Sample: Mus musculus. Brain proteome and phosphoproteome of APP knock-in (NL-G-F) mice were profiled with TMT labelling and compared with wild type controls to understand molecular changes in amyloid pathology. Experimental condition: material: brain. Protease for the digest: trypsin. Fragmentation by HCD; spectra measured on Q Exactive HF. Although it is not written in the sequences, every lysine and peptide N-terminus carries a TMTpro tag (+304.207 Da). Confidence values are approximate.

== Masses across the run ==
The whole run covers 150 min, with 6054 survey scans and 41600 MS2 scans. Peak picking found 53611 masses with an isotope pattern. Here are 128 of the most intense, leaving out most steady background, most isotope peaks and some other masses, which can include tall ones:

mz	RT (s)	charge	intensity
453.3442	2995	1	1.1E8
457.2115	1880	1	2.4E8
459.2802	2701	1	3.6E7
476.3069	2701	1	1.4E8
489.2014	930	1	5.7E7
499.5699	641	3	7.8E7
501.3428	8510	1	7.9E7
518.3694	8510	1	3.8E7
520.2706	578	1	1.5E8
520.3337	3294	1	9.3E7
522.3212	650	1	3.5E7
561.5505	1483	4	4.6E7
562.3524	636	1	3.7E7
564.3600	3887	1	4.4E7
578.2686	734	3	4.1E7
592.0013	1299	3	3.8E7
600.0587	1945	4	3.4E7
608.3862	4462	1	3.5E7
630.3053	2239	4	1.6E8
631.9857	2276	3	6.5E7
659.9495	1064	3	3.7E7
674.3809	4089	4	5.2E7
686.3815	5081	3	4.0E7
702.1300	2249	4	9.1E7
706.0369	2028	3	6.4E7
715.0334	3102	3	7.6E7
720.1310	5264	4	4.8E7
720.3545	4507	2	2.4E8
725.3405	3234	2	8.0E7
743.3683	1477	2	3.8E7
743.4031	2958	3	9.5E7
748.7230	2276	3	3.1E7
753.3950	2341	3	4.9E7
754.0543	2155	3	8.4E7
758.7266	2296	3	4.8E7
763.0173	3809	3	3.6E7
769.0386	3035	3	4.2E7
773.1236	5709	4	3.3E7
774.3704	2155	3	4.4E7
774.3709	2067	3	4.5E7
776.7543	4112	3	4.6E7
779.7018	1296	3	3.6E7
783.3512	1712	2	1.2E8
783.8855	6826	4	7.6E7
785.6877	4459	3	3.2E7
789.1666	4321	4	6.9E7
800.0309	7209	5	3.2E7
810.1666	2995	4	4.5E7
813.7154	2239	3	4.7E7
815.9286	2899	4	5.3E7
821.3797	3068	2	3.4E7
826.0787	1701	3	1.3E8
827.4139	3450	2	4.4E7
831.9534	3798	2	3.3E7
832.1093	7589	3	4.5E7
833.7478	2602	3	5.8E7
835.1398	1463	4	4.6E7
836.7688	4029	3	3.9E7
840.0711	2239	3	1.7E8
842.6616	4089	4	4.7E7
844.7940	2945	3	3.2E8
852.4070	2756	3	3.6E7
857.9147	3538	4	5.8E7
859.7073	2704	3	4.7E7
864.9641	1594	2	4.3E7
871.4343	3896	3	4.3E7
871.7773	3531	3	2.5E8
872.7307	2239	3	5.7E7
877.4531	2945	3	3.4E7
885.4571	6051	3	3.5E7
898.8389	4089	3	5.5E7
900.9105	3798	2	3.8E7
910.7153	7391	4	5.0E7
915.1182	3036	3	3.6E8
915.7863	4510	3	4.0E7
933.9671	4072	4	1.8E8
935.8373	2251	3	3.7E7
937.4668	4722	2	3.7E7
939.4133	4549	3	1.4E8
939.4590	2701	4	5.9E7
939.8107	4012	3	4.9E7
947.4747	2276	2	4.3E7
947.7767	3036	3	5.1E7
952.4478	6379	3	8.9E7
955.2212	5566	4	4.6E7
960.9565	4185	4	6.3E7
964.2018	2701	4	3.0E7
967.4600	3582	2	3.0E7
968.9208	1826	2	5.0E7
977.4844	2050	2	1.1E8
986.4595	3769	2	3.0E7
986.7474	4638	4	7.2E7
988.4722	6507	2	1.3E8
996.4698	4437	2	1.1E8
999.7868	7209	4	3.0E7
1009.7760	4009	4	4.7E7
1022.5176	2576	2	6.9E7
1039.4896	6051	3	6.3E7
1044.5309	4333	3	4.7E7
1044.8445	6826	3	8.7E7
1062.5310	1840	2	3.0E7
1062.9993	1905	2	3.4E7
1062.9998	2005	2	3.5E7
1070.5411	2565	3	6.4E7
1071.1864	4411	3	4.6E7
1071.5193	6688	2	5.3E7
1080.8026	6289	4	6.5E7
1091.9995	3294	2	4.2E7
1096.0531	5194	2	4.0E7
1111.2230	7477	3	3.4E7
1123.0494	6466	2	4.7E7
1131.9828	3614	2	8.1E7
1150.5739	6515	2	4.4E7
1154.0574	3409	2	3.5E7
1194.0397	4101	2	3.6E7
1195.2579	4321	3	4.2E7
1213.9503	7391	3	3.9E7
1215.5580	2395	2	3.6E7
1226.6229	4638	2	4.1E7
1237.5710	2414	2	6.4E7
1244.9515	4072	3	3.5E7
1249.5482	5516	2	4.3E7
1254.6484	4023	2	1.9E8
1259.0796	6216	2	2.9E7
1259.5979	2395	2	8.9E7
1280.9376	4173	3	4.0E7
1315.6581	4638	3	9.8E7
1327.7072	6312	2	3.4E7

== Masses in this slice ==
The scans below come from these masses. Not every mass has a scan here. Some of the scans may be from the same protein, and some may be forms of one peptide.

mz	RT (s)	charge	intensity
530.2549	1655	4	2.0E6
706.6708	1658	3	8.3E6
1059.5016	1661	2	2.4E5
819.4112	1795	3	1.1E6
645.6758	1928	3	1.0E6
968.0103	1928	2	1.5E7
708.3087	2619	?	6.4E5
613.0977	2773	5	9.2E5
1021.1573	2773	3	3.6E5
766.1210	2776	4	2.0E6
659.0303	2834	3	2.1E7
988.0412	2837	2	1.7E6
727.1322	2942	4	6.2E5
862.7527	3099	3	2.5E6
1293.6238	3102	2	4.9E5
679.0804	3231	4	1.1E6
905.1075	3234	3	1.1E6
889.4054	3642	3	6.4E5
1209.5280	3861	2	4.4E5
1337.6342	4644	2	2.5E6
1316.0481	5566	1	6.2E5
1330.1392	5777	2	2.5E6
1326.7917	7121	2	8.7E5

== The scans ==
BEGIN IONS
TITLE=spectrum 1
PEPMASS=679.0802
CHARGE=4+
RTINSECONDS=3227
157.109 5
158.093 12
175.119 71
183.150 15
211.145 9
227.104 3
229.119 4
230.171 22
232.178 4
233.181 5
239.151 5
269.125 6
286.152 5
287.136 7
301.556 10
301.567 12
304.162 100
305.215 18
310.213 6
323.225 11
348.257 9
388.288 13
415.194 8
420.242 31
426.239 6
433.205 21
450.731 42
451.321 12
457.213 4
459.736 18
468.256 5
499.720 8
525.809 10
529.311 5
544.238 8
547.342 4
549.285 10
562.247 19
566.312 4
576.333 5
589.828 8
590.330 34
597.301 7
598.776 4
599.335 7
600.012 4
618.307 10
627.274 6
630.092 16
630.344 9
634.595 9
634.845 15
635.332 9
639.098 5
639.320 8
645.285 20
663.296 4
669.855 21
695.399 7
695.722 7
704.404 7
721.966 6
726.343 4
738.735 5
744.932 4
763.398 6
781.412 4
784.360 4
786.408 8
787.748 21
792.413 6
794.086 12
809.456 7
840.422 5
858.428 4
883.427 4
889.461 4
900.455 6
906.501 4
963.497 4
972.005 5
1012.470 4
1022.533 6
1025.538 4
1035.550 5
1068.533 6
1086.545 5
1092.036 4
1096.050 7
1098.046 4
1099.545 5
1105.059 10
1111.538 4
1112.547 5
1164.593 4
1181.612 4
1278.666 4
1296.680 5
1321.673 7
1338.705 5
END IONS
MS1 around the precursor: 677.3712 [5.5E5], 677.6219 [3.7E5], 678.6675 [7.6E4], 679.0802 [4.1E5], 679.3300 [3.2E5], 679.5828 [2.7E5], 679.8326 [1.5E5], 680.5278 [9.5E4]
Fragment assignments:
  157.109 y1-H2O
  158.093 y1-NH3
  175.119 y1
  183.150 PI-CO internal
  211.145 PI internal
  227.104 EP internal
  229.119 VE internal
  286.152 y2-H2O
  287.136 y2-NH3
  304.162 y2
  305.215 cleaved tag
  310.213 PIV internal
  415.194 y3-H2O
  420.242 b1
  433.205 y3
  450.731 y7-H3PO4++
  499.720 y7++
  525.809 b4-H3PO4++
  544.238 y4-H2O
  549.285 b2
  562.247 y4
  590.330 b5-H3PO4++
  618.307 b3-H3PO4
  639.320 b5++
  645.285 y5-H3PO4
  669.855 y11-H3PO4++
  695.399 b7-H3PO4++
  744.932 b8-H3PO4++
  809.456 b9-H3PO4++
  900.455 y7-H3PO4
  1338.705 y11-H3PO4
Candidate: DES[+79.9663]KEPIVEVRT[+79.9663]EEER
Conf.: 0.99
Runners-up: -
From: Neural cell adhesion molecule 1 (Ncam1, P13595)

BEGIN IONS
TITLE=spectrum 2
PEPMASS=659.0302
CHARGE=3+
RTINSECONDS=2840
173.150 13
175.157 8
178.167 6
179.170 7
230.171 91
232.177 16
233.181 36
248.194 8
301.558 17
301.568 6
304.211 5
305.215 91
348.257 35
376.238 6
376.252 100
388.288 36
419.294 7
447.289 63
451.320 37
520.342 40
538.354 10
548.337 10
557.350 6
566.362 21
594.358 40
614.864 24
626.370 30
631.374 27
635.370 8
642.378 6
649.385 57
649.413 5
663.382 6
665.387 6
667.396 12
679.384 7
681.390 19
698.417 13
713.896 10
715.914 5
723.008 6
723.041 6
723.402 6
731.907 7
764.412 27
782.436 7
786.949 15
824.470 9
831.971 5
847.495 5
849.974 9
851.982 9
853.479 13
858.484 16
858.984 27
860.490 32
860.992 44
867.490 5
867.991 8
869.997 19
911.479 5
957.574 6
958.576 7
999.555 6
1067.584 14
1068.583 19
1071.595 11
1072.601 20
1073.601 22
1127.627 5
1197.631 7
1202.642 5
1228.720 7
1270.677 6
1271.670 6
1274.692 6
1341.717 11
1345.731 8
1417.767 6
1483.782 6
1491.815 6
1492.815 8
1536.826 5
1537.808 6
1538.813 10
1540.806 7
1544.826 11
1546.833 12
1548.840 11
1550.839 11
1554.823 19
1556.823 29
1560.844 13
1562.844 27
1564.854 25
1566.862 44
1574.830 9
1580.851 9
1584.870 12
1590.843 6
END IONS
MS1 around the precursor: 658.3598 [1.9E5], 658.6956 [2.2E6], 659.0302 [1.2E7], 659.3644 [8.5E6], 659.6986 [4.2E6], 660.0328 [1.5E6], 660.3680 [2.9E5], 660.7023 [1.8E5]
Fragment assignments:
  305.215 cleaved tag
  348.257 a1
  376.252 b1
  419.294 a2
  447.289 b2
  451.320 y1
  520.342 y2-H3PO4
  557.350 b5++
  566.362 a3
  594.358 b3
  614.864 b6++
  626.370 precursor-H3PO4+++
  635.370 SKD internal
  642.378 y6-H3PO4++
  649.385 y3-H3PO4
  663.382 b4-H2O
  679.384 b7++
  681.390 b4
  713.896 b8-H3PO4++
  715.914 y7-H3PO4++
  764.412 y4-H3PO4
  782.436 FSKD internal
  1228.720 b6
Candidate: AAFSKDES[+79.9663]K
Conf.: 0.99
Runners-up: -
From: Neural cell adhesion molecule 1 (Ncam1, P13595)

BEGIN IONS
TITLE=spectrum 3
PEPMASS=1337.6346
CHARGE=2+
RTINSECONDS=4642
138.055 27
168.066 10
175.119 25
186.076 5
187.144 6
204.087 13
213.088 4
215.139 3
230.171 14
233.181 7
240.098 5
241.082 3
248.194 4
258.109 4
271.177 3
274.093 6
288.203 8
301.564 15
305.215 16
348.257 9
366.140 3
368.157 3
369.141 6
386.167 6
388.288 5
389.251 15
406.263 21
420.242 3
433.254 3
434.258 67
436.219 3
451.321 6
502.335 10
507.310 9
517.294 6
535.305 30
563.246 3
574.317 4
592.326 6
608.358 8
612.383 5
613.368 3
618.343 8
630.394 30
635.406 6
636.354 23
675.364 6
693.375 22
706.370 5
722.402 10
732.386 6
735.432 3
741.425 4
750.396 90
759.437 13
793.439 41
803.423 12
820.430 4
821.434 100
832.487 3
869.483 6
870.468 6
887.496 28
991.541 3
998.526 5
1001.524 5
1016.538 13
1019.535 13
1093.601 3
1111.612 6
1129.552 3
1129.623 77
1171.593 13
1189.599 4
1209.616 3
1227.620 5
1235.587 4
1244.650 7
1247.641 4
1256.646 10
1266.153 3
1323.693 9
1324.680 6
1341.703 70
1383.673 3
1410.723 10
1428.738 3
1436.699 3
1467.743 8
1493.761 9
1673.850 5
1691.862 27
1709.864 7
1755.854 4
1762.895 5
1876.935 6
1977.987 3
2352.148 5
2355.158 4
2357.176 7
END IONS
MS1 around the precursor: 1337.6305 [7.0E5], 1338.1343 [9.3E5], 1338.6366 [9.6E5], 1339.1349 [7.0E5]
Fragment assignments:
  175.119 y1
  187.144 LT-CO internal
  213.088 PD internal
  215.139 LT internal
  240.098 EQ-H2O internal
  258.109 EQ internal
  271.177 y2-NH3
  288.203 y2
  305.215 cleaved tag
  368.157 QEQ-H2O internal
  386.167 QEQ internal
  389.251 y3
  406.263 a1
  434.258 b1
  502.335 y4
  507.310 a2
  517.294 b2-H2O
  535.305 b2
  608.358 a3
  612.383 y5-H2O
  613.368 y5-NH3
  618.343 b3-H2O
  630.394 y5
  636.354 b3
  675.364 b4-H2O
  693.375 b4
  722.402 a5
  732.386 b5-H2O
  741.425 y6-H2O
  750.396 b5
  759.437 y6
  793.439 a6
  803.423 b6-H2O
  821.434 b6
  869.483 y7-H2O
  870.468 y7-NH3
  887.496 y7
  991.541 a8
  998.526 y8-H2O
  1001.524 b8-H2O
  1016.538 y8
  1019.535 b8
  1111.612 y9-H2O
  1129.623 y9
  1227.620 y10-NH3
  1235.587 b10-H3PO4
  1244.650 y10
  1323.693 y11-H2O
  1324.680 y11-NH3
  1341.703 y11
  1410.723 y12-H3PO4
  1755.854 y15-H3PO4
Candidate: ETTGGAPTM[+15.9949]S[+79.9663]PDLEQEQLTIR
Conf.: 0.98
Runners-up: -
From: Reticulon-3 (Rtn3, Q9ES97)

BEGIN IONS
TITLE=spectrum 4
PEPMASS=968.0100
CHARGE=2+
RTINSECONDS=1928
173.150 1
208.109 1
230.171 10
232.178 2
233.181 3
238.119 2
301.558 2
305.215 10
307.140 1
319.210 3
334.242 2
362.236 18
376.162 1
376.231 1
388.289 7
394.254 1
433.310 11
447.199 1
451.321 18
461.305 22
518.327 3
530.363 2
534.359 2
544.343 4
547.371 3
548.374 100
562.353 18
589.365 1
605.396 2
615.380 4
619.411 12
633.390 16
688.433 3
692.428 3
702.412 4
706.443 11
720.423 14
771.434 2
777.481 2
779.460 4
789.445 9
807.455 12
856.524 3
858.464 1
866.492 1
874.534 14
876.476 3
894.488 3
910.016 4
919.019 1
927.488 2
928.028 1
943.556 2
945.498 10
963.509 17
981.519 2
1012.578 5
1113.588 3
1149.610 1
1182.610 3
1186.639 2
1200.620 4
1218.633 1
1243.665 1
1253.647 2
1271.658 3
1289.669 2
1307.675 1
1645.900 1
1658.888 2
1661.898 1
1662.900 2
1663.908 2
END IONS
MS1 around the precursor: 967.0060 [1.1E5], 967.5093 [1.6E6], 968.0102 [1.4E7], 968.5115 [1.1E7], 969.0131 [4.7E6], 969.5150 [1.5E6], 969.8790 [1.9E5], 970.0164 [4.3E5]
Fragment assignments:
  305.215 cleaved tag
  334.242 a1
  362.236 b1
  433.310 a2
  451.321 y1
  461.305 b2
  530.363 y2-H2O
  534.359 a3
  544.343 b3-H2O
  548.374 y2
  562.353 b3
  605.396 a4
  615.380 b4-H2O
  619.411 y3
  633.390 b4
  688.433 y4-H2O
  692.428 a5
  702.412 b5-H2O
  706.443 y4
  720.423 b5
  777.481 y5
  779.460 a6
  789.445 b6-H2O
  807.455 b6
  856.524 y6-H2O
  866.492 a7
  874.534 y6
  876.476 b7-H2O
  894.488 b7
  919.019 precursor-H3PO4++
  943.556 y7-H3PO4
  963.509 b8-H3PO4
  1218.633 b11-H3PO4
  1289.669 b12-H3PO4
Candidate: GVTASSSS[+79.9663]PASAPK
Conf.: 0.99
Runners-up: -
From: Neural cell adhesion molecule 1 (Ncam1, P13595)

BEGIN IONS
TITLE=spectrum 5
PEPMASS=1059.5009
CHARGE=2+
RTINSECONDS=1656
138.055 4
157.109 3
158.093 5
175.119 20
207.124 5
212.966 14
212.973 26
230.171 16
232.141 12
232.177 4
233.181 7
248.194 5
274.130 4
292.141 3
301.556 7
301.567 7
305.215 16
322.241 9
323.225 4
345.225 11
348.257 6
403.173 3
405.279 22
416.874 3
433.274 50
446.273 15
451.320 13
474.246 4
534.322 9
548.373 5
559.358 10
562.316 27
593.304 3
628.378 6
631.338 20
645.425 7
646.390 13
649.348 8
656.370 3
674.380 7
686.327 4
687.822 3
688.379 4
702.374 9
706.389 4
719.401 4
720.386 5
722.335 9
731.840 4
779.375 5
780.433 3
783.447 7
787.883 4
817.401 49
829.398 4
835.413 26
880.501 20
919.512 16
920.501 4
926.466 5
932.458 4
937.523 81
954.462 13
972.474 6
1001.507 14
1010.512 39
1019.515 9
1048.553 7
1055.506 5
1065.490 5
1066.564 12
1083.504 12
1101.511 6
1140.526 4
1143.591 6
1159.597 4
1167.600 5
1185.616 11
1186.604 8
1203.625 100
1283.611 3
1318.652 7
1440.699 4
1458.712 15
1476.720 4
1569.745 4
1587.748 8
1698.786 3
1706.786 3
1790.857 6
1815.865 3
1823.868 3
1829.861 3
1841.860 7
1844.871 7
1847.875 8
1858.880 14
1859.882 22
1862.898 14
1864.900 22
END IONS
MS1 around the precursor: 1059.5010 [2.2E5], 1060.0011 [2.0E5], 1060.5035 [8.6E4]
Fragment assignments:
  157.109 y1-H2O
  158.093 y1-NH3
  175.119 y1
  232.141 y2
  292.141 GPH internal
  305.215 cleaved tag
  345.225 y3
  405.279 a1
  433.274 b1
  446.273 y4
  534.322 a2
  559.358 y5
  562.316 b2
  628.378 y6-H2O
  631.338 b3-H3PO4
  646.390 y6
  687.822 b10-H3PO4++
  702.374 b4-H3PO4
  783.447 y7
  787.883 b12-H3PO4++
  817.401 b5-H3PO4
  880.501 y8
  919.512 y9-H2O
  920.501 y9-NH3
  937.523 y9
  954.462 b6-H3PO4
  1010.512 precursor-H3PO4++
  1048.553 y10-H2O
  1066.564 y10
  1083.504 b7-H3PO4
  1140.526 b8-H3PO4
  1185.616 y11-H2O
  1186.604 y11-NH3
  1203.625 y11
  1318.652 y12
  1458.712 y14-H3PO4
  1587.748 y15-H3PO4
Candidate: QES[+79.9663]ADHEGPHSLTLGR
Conf.: 0.99
Runners-up: -
From: Spectrin beta chain (Sptbn4, Q8VIE5)

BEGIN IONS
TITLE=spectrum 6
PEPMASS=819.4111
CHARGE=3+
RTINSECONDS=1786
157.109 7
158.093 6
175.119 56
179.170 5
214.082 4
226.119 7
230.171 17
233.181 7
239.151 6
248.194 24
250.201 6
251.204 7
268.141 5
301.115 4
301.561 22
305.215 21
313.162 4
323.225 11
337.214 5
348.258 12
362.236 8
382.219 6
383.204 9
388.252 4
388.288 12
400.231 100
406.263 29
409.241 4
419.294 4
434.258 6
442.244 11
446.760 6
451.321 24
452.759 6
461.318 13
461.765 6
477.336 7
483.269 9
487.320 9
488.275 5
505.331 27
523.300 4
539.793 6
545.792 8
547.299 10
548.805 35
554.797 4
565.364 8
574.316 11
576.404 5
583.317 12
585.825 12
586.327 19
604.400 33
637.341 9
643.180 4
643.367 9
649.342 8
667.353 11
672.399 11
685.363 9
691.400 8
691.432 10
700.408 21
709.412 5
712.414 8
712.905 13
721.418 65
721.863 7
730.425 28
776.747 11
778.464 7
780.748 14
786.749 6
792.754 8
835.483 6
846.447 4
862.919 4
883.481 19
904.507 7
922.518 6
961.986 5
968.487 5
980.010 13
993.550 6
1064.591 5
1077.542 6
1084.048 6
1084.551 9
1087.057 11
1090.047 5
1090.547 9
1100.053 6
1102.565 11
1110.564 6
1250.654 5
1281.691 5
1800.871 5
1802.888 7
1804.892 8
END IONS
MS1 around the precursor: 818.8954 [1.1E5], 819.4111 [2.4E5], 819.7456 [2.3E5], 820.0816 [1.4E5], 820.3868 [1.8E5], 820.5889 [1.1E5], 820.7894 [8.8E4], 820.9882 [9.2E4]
Fragment assignments:
  157.109 y1-H2O
  158.093 y1-NH3
  175.119 y1
  305.215 cleaved tag
  382.219 y3-H2O
  383.204 y3-NH3
  400.231 y3
  406.263 b1
  442.244 GEVR internal
  461.765 y8-H3PO4++
  477.336 a2
  483.269 y4-H3PO4
  487.320 b2-H2O
  505.331 b2
  554.797 y10-H3PO4++
  576.404 a3
  604.400 b3
  667.353 y6-H3PO4
  691.432 b4
  778.464 b5
  786.749 precursor-H3PO4+++
  835.483 b6
  846.447 b15++
  904.507 b7-H2O
  922.518 b7
  980.010 b18-H3PO4++
  993.550 b8
  1064.591 b9
  1250.654 b11
Candidate: TVVSSGSAAGEGEVRPST[+79.9663]PQR
Conf.: 0.98
Runners-up: -
From: XK-related protein 4 (Xkr4, Q5GH67)

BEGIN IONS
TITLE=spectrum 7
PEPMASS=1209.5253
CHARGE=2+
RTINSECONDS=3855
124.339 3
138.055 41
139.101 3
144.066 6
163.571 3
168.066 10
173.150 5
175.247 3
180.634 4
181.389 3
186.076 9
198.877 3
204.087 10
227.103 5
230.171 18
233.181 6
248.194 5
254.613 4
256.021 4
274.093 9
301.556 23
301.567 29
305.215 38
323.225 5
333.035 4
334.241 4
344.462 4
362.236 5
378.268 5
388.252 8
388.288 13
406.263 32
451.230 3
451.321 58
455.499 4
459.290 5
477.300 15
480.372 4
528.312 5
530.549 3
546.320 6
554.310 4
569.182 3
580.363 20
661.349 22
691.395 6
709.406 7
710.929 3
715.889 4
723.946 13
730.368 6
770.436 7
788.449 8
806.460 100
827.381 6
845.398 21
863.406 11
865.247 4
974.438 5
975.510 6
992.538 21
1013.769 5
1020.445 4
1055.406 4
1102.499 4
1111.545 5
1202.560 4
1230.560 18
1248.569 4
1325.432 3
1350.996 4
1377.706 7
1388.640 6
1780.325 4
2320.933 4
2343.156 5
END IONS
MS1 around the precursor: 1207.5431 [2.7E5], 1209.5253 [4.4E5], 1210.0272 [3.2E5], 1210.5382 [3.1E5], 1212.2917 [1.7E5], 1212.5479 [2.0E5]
Fragment assignments:
  227.103 PE internal
  305.215 cleaved tag
  378.268 a1
  406.263 b1
  451.321 y1
  459.290 b2-H2O
  477.300 b2
  546.320 b3-H3PO4
  580.363 y2
  661.349 b4-H3PO4
  691.395 y3-H2O
  709.406 y3
  788.449 y4-H2O
  806.460 y4
  975.510 y5-NH3
  992.538 y5
  1377.706 y8
Candidate: TAS[+79.9663]DS[+79.9663]DEQQWPEEK
Conf.: 0.99
Runners-up: -
From: Sister chromatid cohesion protein PDS5 homolog B (Pds5b, Q4VA53)

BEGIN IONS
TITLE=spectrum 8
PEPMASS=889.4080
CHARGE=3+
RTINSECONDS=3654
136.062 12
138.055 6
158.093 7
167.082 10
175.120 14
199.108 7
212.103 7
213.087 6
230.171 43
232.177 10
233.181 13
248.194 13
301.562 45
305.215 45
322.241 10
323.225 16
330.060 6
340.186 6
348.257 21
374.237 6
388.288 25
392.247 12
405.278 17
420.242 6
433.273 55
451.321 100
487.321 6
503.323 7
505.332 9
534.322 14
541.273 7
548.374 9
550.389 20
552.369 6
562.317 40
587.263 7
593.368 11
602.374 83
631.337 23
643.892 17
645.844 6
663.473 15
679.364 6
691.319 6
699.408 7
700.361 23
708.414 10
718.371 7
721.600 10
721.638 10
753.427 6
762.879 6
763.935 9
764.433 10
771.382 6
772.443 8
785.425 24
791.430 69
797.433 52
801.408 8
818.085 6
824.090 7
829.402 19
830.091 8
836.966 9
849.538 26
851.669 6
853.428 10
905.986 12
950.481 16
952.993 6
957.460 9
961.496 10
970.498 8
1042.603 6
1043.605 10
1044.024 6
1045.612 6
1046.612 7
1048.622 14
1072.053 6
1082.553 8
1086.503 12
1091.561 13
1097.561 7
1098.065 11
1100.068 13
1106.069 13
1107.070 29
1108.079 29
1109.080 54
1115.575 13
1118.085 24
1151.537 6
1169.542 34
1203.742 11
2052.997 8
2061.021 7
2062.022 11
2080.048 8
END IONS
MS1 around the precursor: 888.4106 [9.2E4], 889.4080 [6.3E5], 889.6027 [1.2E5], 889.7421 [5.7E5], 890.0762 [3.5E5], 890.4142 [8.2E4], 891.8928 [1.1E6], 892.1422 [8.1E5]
Fragment assignments:
  305.215 cleaved tag
  405.278 a1
  433.273 b1
  451.321 y1
  503.323 y6++
  534.322 a2
  541.273 PTRGE internal
  550.389 y2
  562.317 b2
  593.368 y8-H2O++
  602.374 y8++
  631.337 b3-H3PO4
  643.892 y9-H3PO4++
  663.473 y3
  708.414 y10-H3PO4++
  772.443 y11-H3PO4++
  836.966 y12-H3PO4++
  849.538 y5
  1203.742 y8
Candidate: QES[+79.9663]S[+79.9663]EQET[+79.9663]PTRGELVK
Conf.: 0.95
Runners-up: -
From: Spectrin beta chain (Sptbn4, Q8VIE5)

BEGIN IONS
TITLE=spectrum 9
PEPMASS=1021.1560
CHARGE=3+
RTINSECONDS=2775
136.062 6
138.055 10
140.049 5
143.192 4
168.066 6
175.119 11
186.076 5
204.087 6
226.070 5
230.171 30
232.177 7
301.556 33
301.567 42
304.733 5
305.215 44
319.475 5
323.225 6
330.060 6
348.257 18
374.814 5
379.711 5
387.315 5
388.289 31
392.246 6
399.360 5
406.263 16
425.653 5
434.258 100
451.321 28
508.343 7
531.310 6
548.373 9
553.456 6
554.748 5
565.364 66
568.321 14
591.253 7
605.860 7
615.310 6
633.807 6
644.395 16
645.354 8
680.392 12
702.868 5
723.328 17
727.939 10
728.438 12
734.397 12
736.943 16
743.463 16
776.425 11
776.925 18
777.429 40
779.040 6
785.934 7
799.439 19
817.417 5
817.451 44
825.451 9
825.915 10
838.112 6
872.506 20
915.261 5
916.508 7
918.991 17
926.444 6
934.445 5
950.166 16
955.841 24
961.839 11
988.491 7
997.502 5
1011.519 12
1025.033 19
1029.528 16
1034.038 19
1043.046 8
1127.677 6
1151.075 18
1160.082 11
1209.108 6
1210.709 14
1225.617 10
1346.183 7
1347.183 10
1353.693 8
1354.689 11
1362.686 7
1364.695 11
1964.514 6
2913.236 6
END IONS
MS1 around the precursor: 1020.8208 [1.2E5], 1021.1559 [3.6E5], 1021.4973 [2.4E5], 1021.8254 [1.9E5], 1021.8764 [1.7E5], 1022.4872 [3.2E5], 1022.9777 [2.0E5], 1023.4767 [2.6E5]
Fragment assignments:
  305.215 cleaved tag
  406.263 a1
  434.258 b1
  451.321 y1
  508.343 y2
  531.310 b2
  565.364 y3
  605.860 b8-H3PO4++
  644.395 b3
  680.392 y4
  743.463 b4
  799.439 y5-H2O
  817.451 y5
  872.506 b5
  988.491 precursor-H3PO4+++
  1011.519 y7-H2O
  1029.528 y7
  1127.677 b7
  1210.709 b8-H3PO4
Candidate: EPIVEVRT[+79.9663]EEERT[+79.9663]PN[+0.9840]HDGGK
Conf.: 0.90
Runners-up: -
From: Neural cell adhesion molecule 1 (Ncam1, P13595)

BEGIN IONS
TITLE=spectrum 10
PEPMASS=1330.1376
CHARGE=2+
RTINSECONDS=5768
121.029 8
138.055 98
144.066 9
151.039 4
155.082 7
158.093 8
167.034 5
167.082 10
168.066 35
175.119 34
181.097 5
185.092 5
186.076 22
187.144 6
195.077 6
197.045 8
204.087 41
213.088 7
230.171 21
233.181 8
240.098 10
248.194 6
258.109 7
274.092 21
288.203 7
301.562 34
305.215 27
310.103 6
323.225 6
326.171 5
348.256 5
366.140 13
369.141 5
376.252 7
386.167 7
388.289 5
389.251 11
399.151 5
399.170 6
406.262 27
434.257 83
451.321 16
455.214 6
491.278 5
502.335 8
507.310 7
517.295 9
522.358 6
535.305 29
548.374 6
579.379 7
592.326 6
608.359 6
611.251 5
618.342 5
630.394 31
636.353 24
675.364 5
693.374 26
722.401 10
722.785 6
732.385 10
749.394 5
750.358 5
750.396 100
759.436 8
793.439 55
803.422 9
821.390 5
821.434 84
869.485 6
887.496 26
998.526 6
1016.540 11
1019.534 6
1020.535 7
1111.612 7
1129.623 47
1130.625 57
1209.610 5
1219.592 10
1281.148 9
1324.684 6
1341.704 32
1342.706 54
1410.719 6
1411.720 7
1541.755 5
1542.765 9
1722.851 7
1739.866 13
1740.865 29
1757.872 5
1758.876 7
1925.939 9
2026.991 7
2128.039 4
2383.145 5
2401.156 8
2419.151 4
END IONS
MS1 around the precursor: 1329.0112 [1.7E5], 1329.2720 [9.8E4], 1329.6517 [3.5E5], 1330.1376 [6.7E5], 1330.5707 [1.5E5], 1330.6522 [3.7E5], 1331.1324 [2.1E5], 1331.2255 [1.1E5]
Fragment assignments:
  158.093 y1-NH3
  175.119 y1
  185.092 PD-CO internal
  213.088 PD internal
  240.098 EQ-H2O internal
  258.109 EQ internal
  288.203 y2
  305.215 cleaved tag
  326.171 PDL internal
  386.167 QEQ internal
  389.251 y3
  406.262 a1
  434.257 b1
  455.214 PDLE internal
  502.335 y4
  507.310 a2
  517.295 b2-H2O
  535.305 b2
  608.359 a3
  618.342 b3-H2O
  630.394 y5
  636.353 b3
  675.364 b4-H2O
  693.374 b4
  722.401 a5
  732.385 b5-H2O
  750.396 b5
  759.436 y6
  793.439 a6
  803.422 b6-H2O
  821.434 b6
  869.485 y7-H2O
  887.496 y7
  998.526 y8-H2O
  1016.540 y8
  1019.534 b8
  1020.535 b8 iso1
  1111.612 y9-H2O
  1129.623 y9
  1130.625 y9 iso1
  1219.592 b10-H3PO4
  1324.684 y11-NH3
  1341.704 y11
  1342.706 y11 iso1
  1410.719 y12-H3PO4
  1411.720 y12-H3PO4 iso1
  1541.755 y13-H3PO4
  1542.765 y13-H3PO4 iso1
  1739.866 y15-H3PO4
  1740.865 y15-H3PO4 iso1
Candidate: ETTGGAPTMS[+79.9663]PDLEQEQLTIR picked at isotope +1
Conf.: 0.98
Runners-up: -
From: Reticulon-3 (Rtn3, Q9ES97)

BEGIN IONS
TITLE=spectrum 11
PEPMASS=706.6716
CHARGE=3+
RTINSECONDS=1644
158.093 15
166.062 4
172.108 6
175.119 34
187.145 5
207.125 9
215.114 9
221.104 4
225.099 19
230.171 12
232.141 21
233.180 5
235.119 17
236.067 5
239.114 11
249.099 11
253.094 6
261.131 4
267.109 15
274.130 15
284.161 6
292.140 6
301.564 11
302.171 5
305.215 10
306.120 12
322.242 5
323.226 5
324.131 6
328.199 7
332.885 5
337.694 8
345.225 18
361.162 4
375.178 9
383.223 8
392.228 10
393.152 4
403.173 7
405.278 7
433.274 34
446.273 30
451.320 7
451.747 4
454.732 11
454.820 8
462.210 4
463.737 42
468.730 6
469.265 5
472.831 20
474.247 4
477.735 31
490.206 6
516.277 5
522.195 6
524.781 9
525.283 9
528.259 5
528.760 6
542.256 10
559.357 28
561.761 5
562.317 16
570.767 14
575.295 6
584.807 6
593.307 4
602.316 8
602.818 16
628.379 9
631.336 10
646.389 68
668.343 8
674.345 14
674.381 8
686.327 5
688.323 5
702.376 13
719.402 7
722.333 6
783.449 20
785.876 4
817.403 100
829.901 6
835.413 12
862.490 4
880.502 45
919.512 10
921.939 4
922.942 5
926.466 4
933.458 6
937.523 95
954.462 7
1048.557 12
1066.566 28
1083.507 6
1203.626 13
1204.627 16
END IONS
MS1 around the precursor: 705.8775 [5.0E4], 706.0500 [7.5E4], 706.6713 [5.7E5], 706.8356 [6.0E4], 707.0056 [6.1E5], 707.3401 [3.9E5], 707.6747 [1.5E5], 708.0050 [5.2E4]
Same neutral mass as scan 5, in a different charge state and at about the same time. The peaks in common include scan 5's y4, y5, y6, y7, y8, y9, y10 and y11.
Fragment assignments:
  158.093 y1-NH3
  175.119 y1
  207.125 PH-CO internal
  215.114 y2-NH3
  225.099 HS internal
  232.141 y2
  235.119 PH internal
  239.114 HE-CO internal
  249.099 HE-H2O internal
  253.094 DH internal
  267.109 HE internal
  284.161 SLT-H2O internal
  292.140 GPH internal
  302.171 SLT internal
  305.215 cleaved tag
  324.131 ADH internal
  328.199 y3-NH3
  345.225 y3
  383.223 y7-H2O++
  392.228 y7++
  405.278 a1
  433.274 b1
  446.273 y4
  469.265 y9++
  477.735 b6-H3PO4++
  524.781 y10-H2O++
  525.283 y10-H2O++ iso1
  542.256 b7-H3PO4++
  559.357 y5
  562.317 b2
  570.767 b8-H3PO4++
  593.307 y11-H2O++
  602.316 y11++
  628.379 y6-H2O
  631.336 b3-H3PO4
  646.389 y6
  702.376 b4-H3PO4
  783.449 y7
  817.403 b5-H3PO4
  862.490 y8-H2O
  880.502 y8
  919.512 y9-H2O
  937.523 y9
  954.462 b6-H3PO4
  1048.557 y10-H2O
  1066.566 y10
  1083.507 b7-H3PO4
  1203.626 y11
  1204.627 y11 iso1
Candidate: QES[+79.9663]ADHEGPHSLTLGR
Conf.: 0.99
Runners-up: -
From: Spectrin beta chain (Sptbn4, Q8VIE5)

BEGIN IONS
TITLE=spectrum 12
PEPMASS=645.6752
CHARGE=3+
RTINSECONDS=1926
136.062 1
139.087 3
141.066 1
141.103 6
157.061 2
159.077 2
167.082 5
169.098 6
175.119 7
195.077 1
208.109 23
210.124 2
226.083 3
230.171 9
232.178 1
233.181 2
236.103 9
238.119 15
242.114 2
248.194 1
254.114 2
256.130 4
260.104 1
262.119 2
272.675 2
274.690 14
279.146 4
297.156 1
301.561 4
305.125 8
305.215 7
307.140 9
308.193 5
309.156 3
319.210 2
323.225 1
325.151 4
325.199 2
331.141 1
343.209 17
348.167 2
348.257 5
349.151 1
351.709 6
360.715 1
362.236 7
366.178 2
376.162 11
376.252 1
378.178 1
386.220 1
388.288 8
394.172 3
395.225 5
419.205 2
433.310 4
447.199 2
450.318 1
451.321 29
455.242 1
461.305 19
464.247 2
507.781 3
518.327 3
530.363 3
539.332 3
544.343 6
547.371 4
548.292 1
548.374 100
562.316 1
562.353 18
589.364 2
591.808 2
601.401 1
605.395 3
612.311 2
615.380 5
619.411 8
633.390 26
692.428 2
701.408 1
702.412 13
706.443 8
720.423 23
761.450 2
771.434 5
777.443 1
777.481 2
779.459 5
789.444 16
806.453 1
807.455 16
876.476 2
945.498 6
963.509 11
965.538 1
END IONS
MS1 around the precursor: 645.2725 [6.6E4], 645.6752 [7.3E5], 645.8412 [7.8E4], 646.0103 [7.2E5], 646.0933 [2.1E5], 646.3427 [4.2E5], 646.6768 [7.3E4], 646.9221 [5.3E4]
Same neutral mass as scan 4, at another charge and at about the same time. Recurring here: that scan's b4, b5, b6, y1, y2, y3, y4 and y5.
Fragment assignments:
  141.066 AS-H2O internal
  141.103 PA-CO internal
  159.077 AS internal
  169.098 PA internal
  238.119 PAS-H2O internal
  256.130 PAS internal
  274.690 y2++
  305.215 cleaved tag
  362.236 b1
  433.310 a2
  451.321 y1
  461.305 b2
  530.363 y2-H2O
  544.343 b3-H2O
  548.374 y2
  562.353 b3
  601.401 y3-H2O
  605.395 a4
  615.380 b4-H2O
  619.411 y3
  633.390 b4
  692.428 a5
  702.412 b5-H2O
  706.443 y4
  720.423 b5
  777.481 y5
  779.459 a6
  789.444 b6-H2O
  807.455 b6
  876.476 b7-H2O
  963.509 b8-H3PO4
Candidate: GVTASSSS[+79.9663]PASAPK
Conf.: 0.80
Runners-up: GVTASSS[+79.9663]SPASAPK (0.10); GVTASS[+79.9663]SSPASAPK (0.05)
From: Neural cell adhesion molecule 1 (Ncam1, P13595)

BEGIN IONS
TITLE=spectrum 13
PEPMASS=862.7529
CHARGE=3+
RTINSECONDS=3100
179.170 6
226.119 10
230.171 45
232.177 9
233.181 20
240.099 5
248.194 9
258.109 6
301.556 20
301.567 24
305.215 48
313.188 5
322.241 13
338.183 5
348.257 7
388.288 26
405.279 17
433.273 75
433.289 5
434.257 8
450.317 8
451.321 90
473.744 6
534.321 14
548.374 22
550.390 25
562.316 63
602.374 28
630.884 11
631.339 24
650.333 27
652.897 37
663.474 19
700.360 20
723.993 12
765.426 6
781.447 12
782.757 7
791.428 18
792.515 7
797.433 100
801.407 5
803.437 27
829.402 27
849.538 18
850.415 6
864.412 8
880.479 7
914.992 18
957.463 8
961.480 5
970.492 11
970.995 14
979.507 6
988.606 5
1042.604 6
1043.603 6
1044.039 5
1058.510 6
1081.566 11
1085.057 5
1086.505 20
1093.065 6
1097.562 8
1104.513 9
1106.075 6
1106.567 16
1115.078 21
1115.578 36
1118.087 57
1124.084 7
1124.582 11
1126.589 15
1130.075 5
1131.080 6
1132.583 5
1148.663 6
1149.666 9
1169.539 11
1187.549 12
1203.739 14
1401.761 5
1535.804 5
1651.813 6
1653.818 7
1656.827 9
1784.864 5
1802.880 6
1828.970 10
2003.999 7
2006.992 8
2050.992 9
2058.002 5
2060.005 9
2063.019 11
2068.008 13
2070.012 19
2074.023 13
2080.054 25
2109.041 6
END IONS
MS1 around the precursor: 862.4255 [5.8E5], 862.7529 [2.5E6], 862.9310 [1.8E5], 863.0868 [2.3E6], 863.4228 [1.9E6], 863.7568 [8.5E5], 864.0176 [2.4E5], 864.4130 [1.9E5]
Compared with scan 8, the neutral mass is about 79.97 Da lighter. The peaks in common include scan 8's b1, b2, y1, y2, y3, y5, y8 and y8++.
Fragment assignments:
  305.215 cleaved tag
  405.279 a1
  433.273 b1
  451.321 y1
  534.321 a2
  550.390 y2
  562.316 b2
  602.374 y8++
  631.339 b3-H3PO4
  652.897 y9++
  663.474 y3
  781.447 y11++
  792.515 y4
  849.538 y5
  880.479 y13-H3PO4++
  988.606 y6-NH3
  1203.739 y8
Candidate: QES[+79.9663]S[+79.9663]EQETPTRGELVK
Conf.: 0.90
Runners-up: QES[+79.9663]SEQET[+79.9663]PTRGELVK (0.10)
From: Spectrin beta chain (Sptbn4, Q8VIE5)

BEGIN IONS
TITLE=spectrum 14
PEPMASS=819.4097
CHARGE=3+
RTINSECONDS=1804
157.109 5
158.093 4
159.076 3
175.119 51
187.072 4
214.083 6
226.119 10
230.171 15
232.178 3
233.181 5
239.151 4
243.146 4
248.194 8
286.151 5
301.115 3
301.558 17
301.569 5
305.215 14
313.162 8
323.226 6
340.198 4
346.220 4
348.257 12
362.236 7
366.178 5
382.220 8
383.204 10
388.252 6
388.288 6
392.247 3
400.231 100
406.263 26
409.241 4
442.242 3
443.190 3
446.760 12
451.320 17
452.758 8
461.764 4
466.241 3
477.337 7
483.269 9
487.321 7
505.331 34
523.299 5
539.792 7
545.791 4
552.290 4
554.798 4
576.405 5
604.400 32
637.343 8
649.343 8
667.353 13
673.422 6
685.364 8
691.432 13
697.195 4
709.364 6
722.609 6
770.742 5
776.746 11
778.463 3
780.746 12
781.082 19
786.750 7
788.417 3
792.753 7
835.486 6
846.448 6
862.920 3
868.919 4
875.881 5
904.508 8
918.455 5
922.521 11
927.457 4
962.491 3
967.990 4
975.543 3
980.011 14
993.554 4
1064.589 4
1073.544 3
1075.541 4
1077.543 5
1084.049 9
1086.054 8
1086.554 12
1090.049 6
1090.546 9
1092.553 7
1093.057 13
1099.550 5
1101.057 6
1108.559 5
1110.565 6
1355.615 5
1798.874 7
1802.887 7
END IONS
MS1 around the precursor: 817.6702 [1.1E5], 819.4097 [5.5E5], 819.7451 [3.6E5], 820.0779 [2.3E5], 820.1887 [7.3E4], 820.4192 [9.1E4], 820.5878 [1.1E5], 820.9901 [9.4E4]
The same precursor as scan 6 and at about the same time. The peaks in common include scan 6's b5, b6, b7, b8, b9, b15++, y1 and y3.
Fragment assignments:
  157.109 y1-H2O
  158.093 y1-NH3
  159.076 SA internal
  175.119 y1
  187.072 GE internal
  226.119 PQ internal
  286.151 y2-NH3
  305.215 cleaved tag
  382.220 y3-H2O
  383.204 y3-NH3
  400.231 y3
  406.263 b1
  442.242 GEVR internal
  461.764 y8-H3PO4++
  477.337 a2
  483.269 y4-H3PO4
  487.321 b2-H2O
  505.331 b2
  554.798 y10-H3PO4++
  576.405 a3
  604.400 b3
  667.353 y6-H3PO4
  673.422 b4-H2O
  691.432 b4
  778.463 b5
  786.750 precursor-H3PO4+++
  835.486 b6
  846.448 b15++
  904.508 b7-H2O
  922.521 b7
  927.457 y19-H3PO4++
  975.543 b8-H2O
  980.011 b18-H3PO4++
  993.554 b8
  1064.589 b9
Candidate: TVVSSGSAAGEGEVRPST[+79.9663]PQR
Conf.: 0.98
Runners-up: -
From: XK-related protein 4 (Xkr4, Q5GH67)

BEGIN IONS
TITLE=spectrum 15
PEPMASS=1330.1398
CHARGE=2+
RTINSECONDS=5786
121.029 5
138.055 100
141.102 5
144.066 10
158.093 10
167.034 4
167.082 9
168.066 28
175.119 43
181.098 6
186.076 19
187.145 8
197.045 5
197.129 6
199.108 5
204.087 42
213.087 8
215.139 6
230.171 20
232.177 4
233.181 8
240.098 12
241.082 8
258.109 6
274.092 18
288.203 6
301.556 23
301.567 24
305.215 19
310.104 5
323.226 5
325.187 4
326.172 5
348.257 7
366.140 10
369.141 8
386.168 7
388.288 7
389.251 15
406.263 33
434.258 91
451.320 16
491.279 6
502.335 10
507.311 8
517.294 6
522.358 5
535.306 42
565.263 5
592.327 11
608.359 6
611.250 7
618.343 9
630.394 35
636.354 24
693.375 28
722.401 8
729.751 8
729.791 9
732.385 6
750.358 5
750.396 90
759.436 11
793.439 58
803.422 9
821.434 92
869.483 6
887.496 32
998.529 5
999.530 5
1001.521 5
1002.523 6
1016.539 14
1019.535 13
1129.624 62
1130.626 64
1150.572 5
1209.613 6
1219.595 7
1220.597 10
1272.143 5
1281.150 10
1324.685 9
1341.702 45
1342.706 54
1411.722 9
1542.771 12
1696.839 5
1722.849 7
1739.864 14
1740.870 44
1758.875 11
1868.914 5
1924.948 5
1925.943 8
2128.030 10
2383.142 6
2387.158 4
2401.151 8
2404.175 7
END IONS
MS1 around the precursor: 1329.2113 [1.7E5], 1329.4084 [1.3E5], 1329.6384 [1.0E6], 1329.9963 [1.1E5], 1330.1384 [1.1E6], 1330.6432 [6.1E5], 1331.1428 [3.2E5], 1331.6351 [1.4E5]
Fragment assignments:
  158.093 y1-NH3
  175.119 y1
  181.098 PT-H2O internal
  187.145 LT-CO internal
  197.129 LT-H2O internal
  199.108 PT internal
  213.087 PD internal
  215.139 LT internal
  240.098 EQ-H2O internal
  258.109 EQ internal
  288.203 y2
  305.215 cleaved tag
  326.172 PDL internal
  386.168 QEQ internal
  389.251 y3
  406.263 a1
  434.258 b1
  502.335 y4
  507.311 a2
  517.294 b2-H2O
  535.306 b2
  608.359 a3
  618.343 b3-H2O
  630.394 y5
  636.354 b3
  693.375 b4
  722.401 a5
  732.385 b5-H2O
  750.396 b5
  759.436 y6
  793.439 a6
  803.422 b6-H2O
  821.434 b6
  869.483 y7-H2O
  887.496 y7
  998.529 y8-H2O
  999.530 y8-H2O iso1
  1001.521 b8-H2O
  1002.523 b8-H2O iso1
  1016.539 y8
  1019.535 b8
  1129.624 y9
  1130.626 y9 iso1
  1150.572 b9
  1219.595 b10-H3PO4
  1220.597 b10-H3PO4 iso1
  1324.685 y11-NH3
  1341.702 y11
  1342.706 y11 iso1
  1739.864 y15-H3PO4
  1740.870 y15-H3PO4 iso1
  1924.948 y18-H3PO4
  1925.943 y18-H3PO4 iso1
Candidate: ETTGGAPTMS[+79.9663]PDLEQEQLTIR picked at isotope +1
Conf.: 0.99
Runners-up: -
From: Reticulon-3 (Rtn3, Q9ES97)

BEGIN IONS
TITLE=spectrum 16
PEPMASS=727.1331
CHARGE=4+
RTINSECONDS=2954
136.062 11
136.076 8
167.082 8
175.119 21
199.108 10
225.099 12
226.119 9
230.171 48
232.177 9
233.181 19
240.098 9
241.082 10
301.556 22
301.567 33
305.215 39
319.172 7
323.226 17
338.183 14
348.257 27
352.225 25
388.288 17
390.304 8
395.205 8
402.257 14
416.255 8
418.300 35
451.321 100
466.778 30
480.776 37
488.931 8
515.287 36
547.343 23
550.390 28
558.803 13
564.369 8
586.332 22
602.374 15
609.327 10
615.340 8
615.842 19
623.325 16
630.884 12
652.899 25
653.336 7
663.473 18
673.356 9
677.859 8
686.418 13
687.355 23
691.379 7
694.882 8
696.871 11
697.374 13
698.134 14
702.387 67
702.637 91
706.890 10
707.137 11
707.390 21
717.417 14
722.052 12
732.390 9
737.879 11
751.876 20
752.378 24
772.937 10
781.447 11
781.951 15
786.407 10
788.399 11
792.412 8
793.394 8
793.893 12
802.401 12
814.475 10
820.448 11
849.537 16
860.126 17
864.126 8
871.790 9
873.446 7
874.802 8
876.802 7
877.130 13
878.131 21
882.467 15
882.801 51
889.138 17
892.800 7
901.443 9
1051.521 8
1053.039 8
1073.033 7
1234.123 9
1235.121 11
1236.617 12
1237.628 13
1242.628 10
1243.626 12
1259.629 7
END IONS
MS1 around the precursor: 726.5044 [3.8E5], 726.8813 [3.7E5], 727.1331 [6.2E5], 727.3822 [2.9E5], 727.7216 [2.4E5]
Fragment assignments:
  305.215 cleaved tag
  352.225 b3++
  390.304 a1
  416.255 b4++
  418.300 b1
  451.321 y1
  480.776 b5++
  515.287 b6-H3PO4++
  547.343 b2
  550.390 y2
  558.803 b7-H3PO4++
  602.374 y8++
  623.325 b8-H3PO4++
  652.899 y9++
  663.473 y3
  686.418 b3-NH3
  687.355 b9-H3PO4++
  702.387 precursor-H3PO4++++
  702.637 precursor-H3PO4++++ iso1
  717.417 y10++
  751.876 b10-H3PO4++
  752.378 b10-H3PO4++ iso1
  772.937 y11-NH3++
  781.447 y11++
  781.951 y11++ iso1
  802.401 b11-H3PO4++
  814.475 b4-NH3
  849.537 y5
  901.443 b13-H3PO4++
Candidate: IERQES[+79.9663]SEQETPTRGELVK picked at isotope +1
Conf.: 0.90
Runners-up: IERQESS[+79.9663]EQETPTRGELVK picked at isotope +1 (0.10)
From: Spectrin beta chain (Sptbn4, Q8VIE5)

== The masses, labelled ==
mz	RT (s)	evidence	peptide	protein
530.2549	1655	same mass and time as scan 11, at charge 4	QES[+79.9663]ADHEGPHSLTLGR	Sptbn4
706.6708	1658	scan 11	QES[+79.9663]ADHEGPHSLTLGR	Sptbn4
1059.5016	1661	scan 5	QES[+79.9663]ADHEGPHSLTLGR	Sptbn4
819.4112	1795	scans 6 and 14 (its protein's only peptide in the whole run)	TVVSSGSAAGEGEVRPST[+79.9663]PQR	Xkr4 (rests on one peptide)
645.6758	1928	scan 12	GVTASSSS[+79.9663]PASAPK (site uncertain)	Ncam1
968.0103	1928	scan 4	GVTASSSS[+79.9663]PASAPK	Ncam1
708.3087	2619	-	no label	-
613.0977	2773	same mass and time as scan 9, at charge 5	EPIVEVRT[+79.9663]EEERT[+79.9663]PN[+0.9840]HDGGK	Ncam1
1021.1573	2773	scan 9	EPIVEVRT[+79.9663]EEERT[+79.9663]PN[+0.9840]HDGGK	Ncam1
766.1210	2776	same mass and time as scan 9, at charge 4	EPIVEVRT[+79.9663]EEERT[+79.9663]PN[+0.9840]HDGGK	Ncam1
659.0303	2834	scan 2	AAFSKDES[+79.9663]K	Ncam1
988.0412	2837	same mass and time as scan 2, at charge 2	AAFSKDES[+79.9663]K	Ncam1
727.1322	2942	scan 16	IERQES[+79.9663]SEQETPTRGELVK picked at isotope +1 (site uncertain)	Sptbn4
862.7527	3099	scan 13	QES[+79.9663]S[+79.9663]EQETPTRGELVK (site uncertain)	Sptbn4
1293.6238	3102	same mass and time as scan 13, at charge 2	QES[+79.9663]S[+79.9663]EQETPTRGELVK (site uncertain)	Sptbn4
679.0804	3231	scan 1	DES[+79.9663]KEPIVEVRT[+79.9663]EEER	Ncam1
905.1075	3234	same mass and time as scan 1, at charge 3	DES[+79.9663]KEPIVEVRT[+79.9663]EEER	Ncam1
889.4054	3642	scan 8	QES[+79.9663]S[+79.9663]EQET[+79.9663]PTRGELVK	Sptbn4
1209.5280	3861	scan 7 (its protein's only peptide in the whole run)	TAS[+79.9663]DS[+79.9663]DEQQWPEEK	Pds5b (rests on one peptide)
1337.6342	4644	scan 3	ETTGGAPTM[+15.9949]S[+79.9663]PDLEQEQLTIR	Rtn3
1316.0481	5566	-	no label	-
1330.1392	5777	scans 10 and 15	ETTGGAPTMS[+79.9663]PDLEQEQLTIR picked at isotope +1	Rtn3
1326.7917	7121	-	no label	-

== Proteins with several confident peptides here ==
- Scans 1, 2, 4, 9 and 12: 4 peptides of Neural cell adhesion molecule 1 (Ncam1, P13595). These scans cover residues 767-795 and 880-893 of its 1115 residues.
- Scans 5, 8, 11, 13 and 16: 3 peptides of Spectrin beta chain (Sptbn4, Q8VIE5). These scans cover residues 2266-2281 and 2296-2314 of its 2561 residues.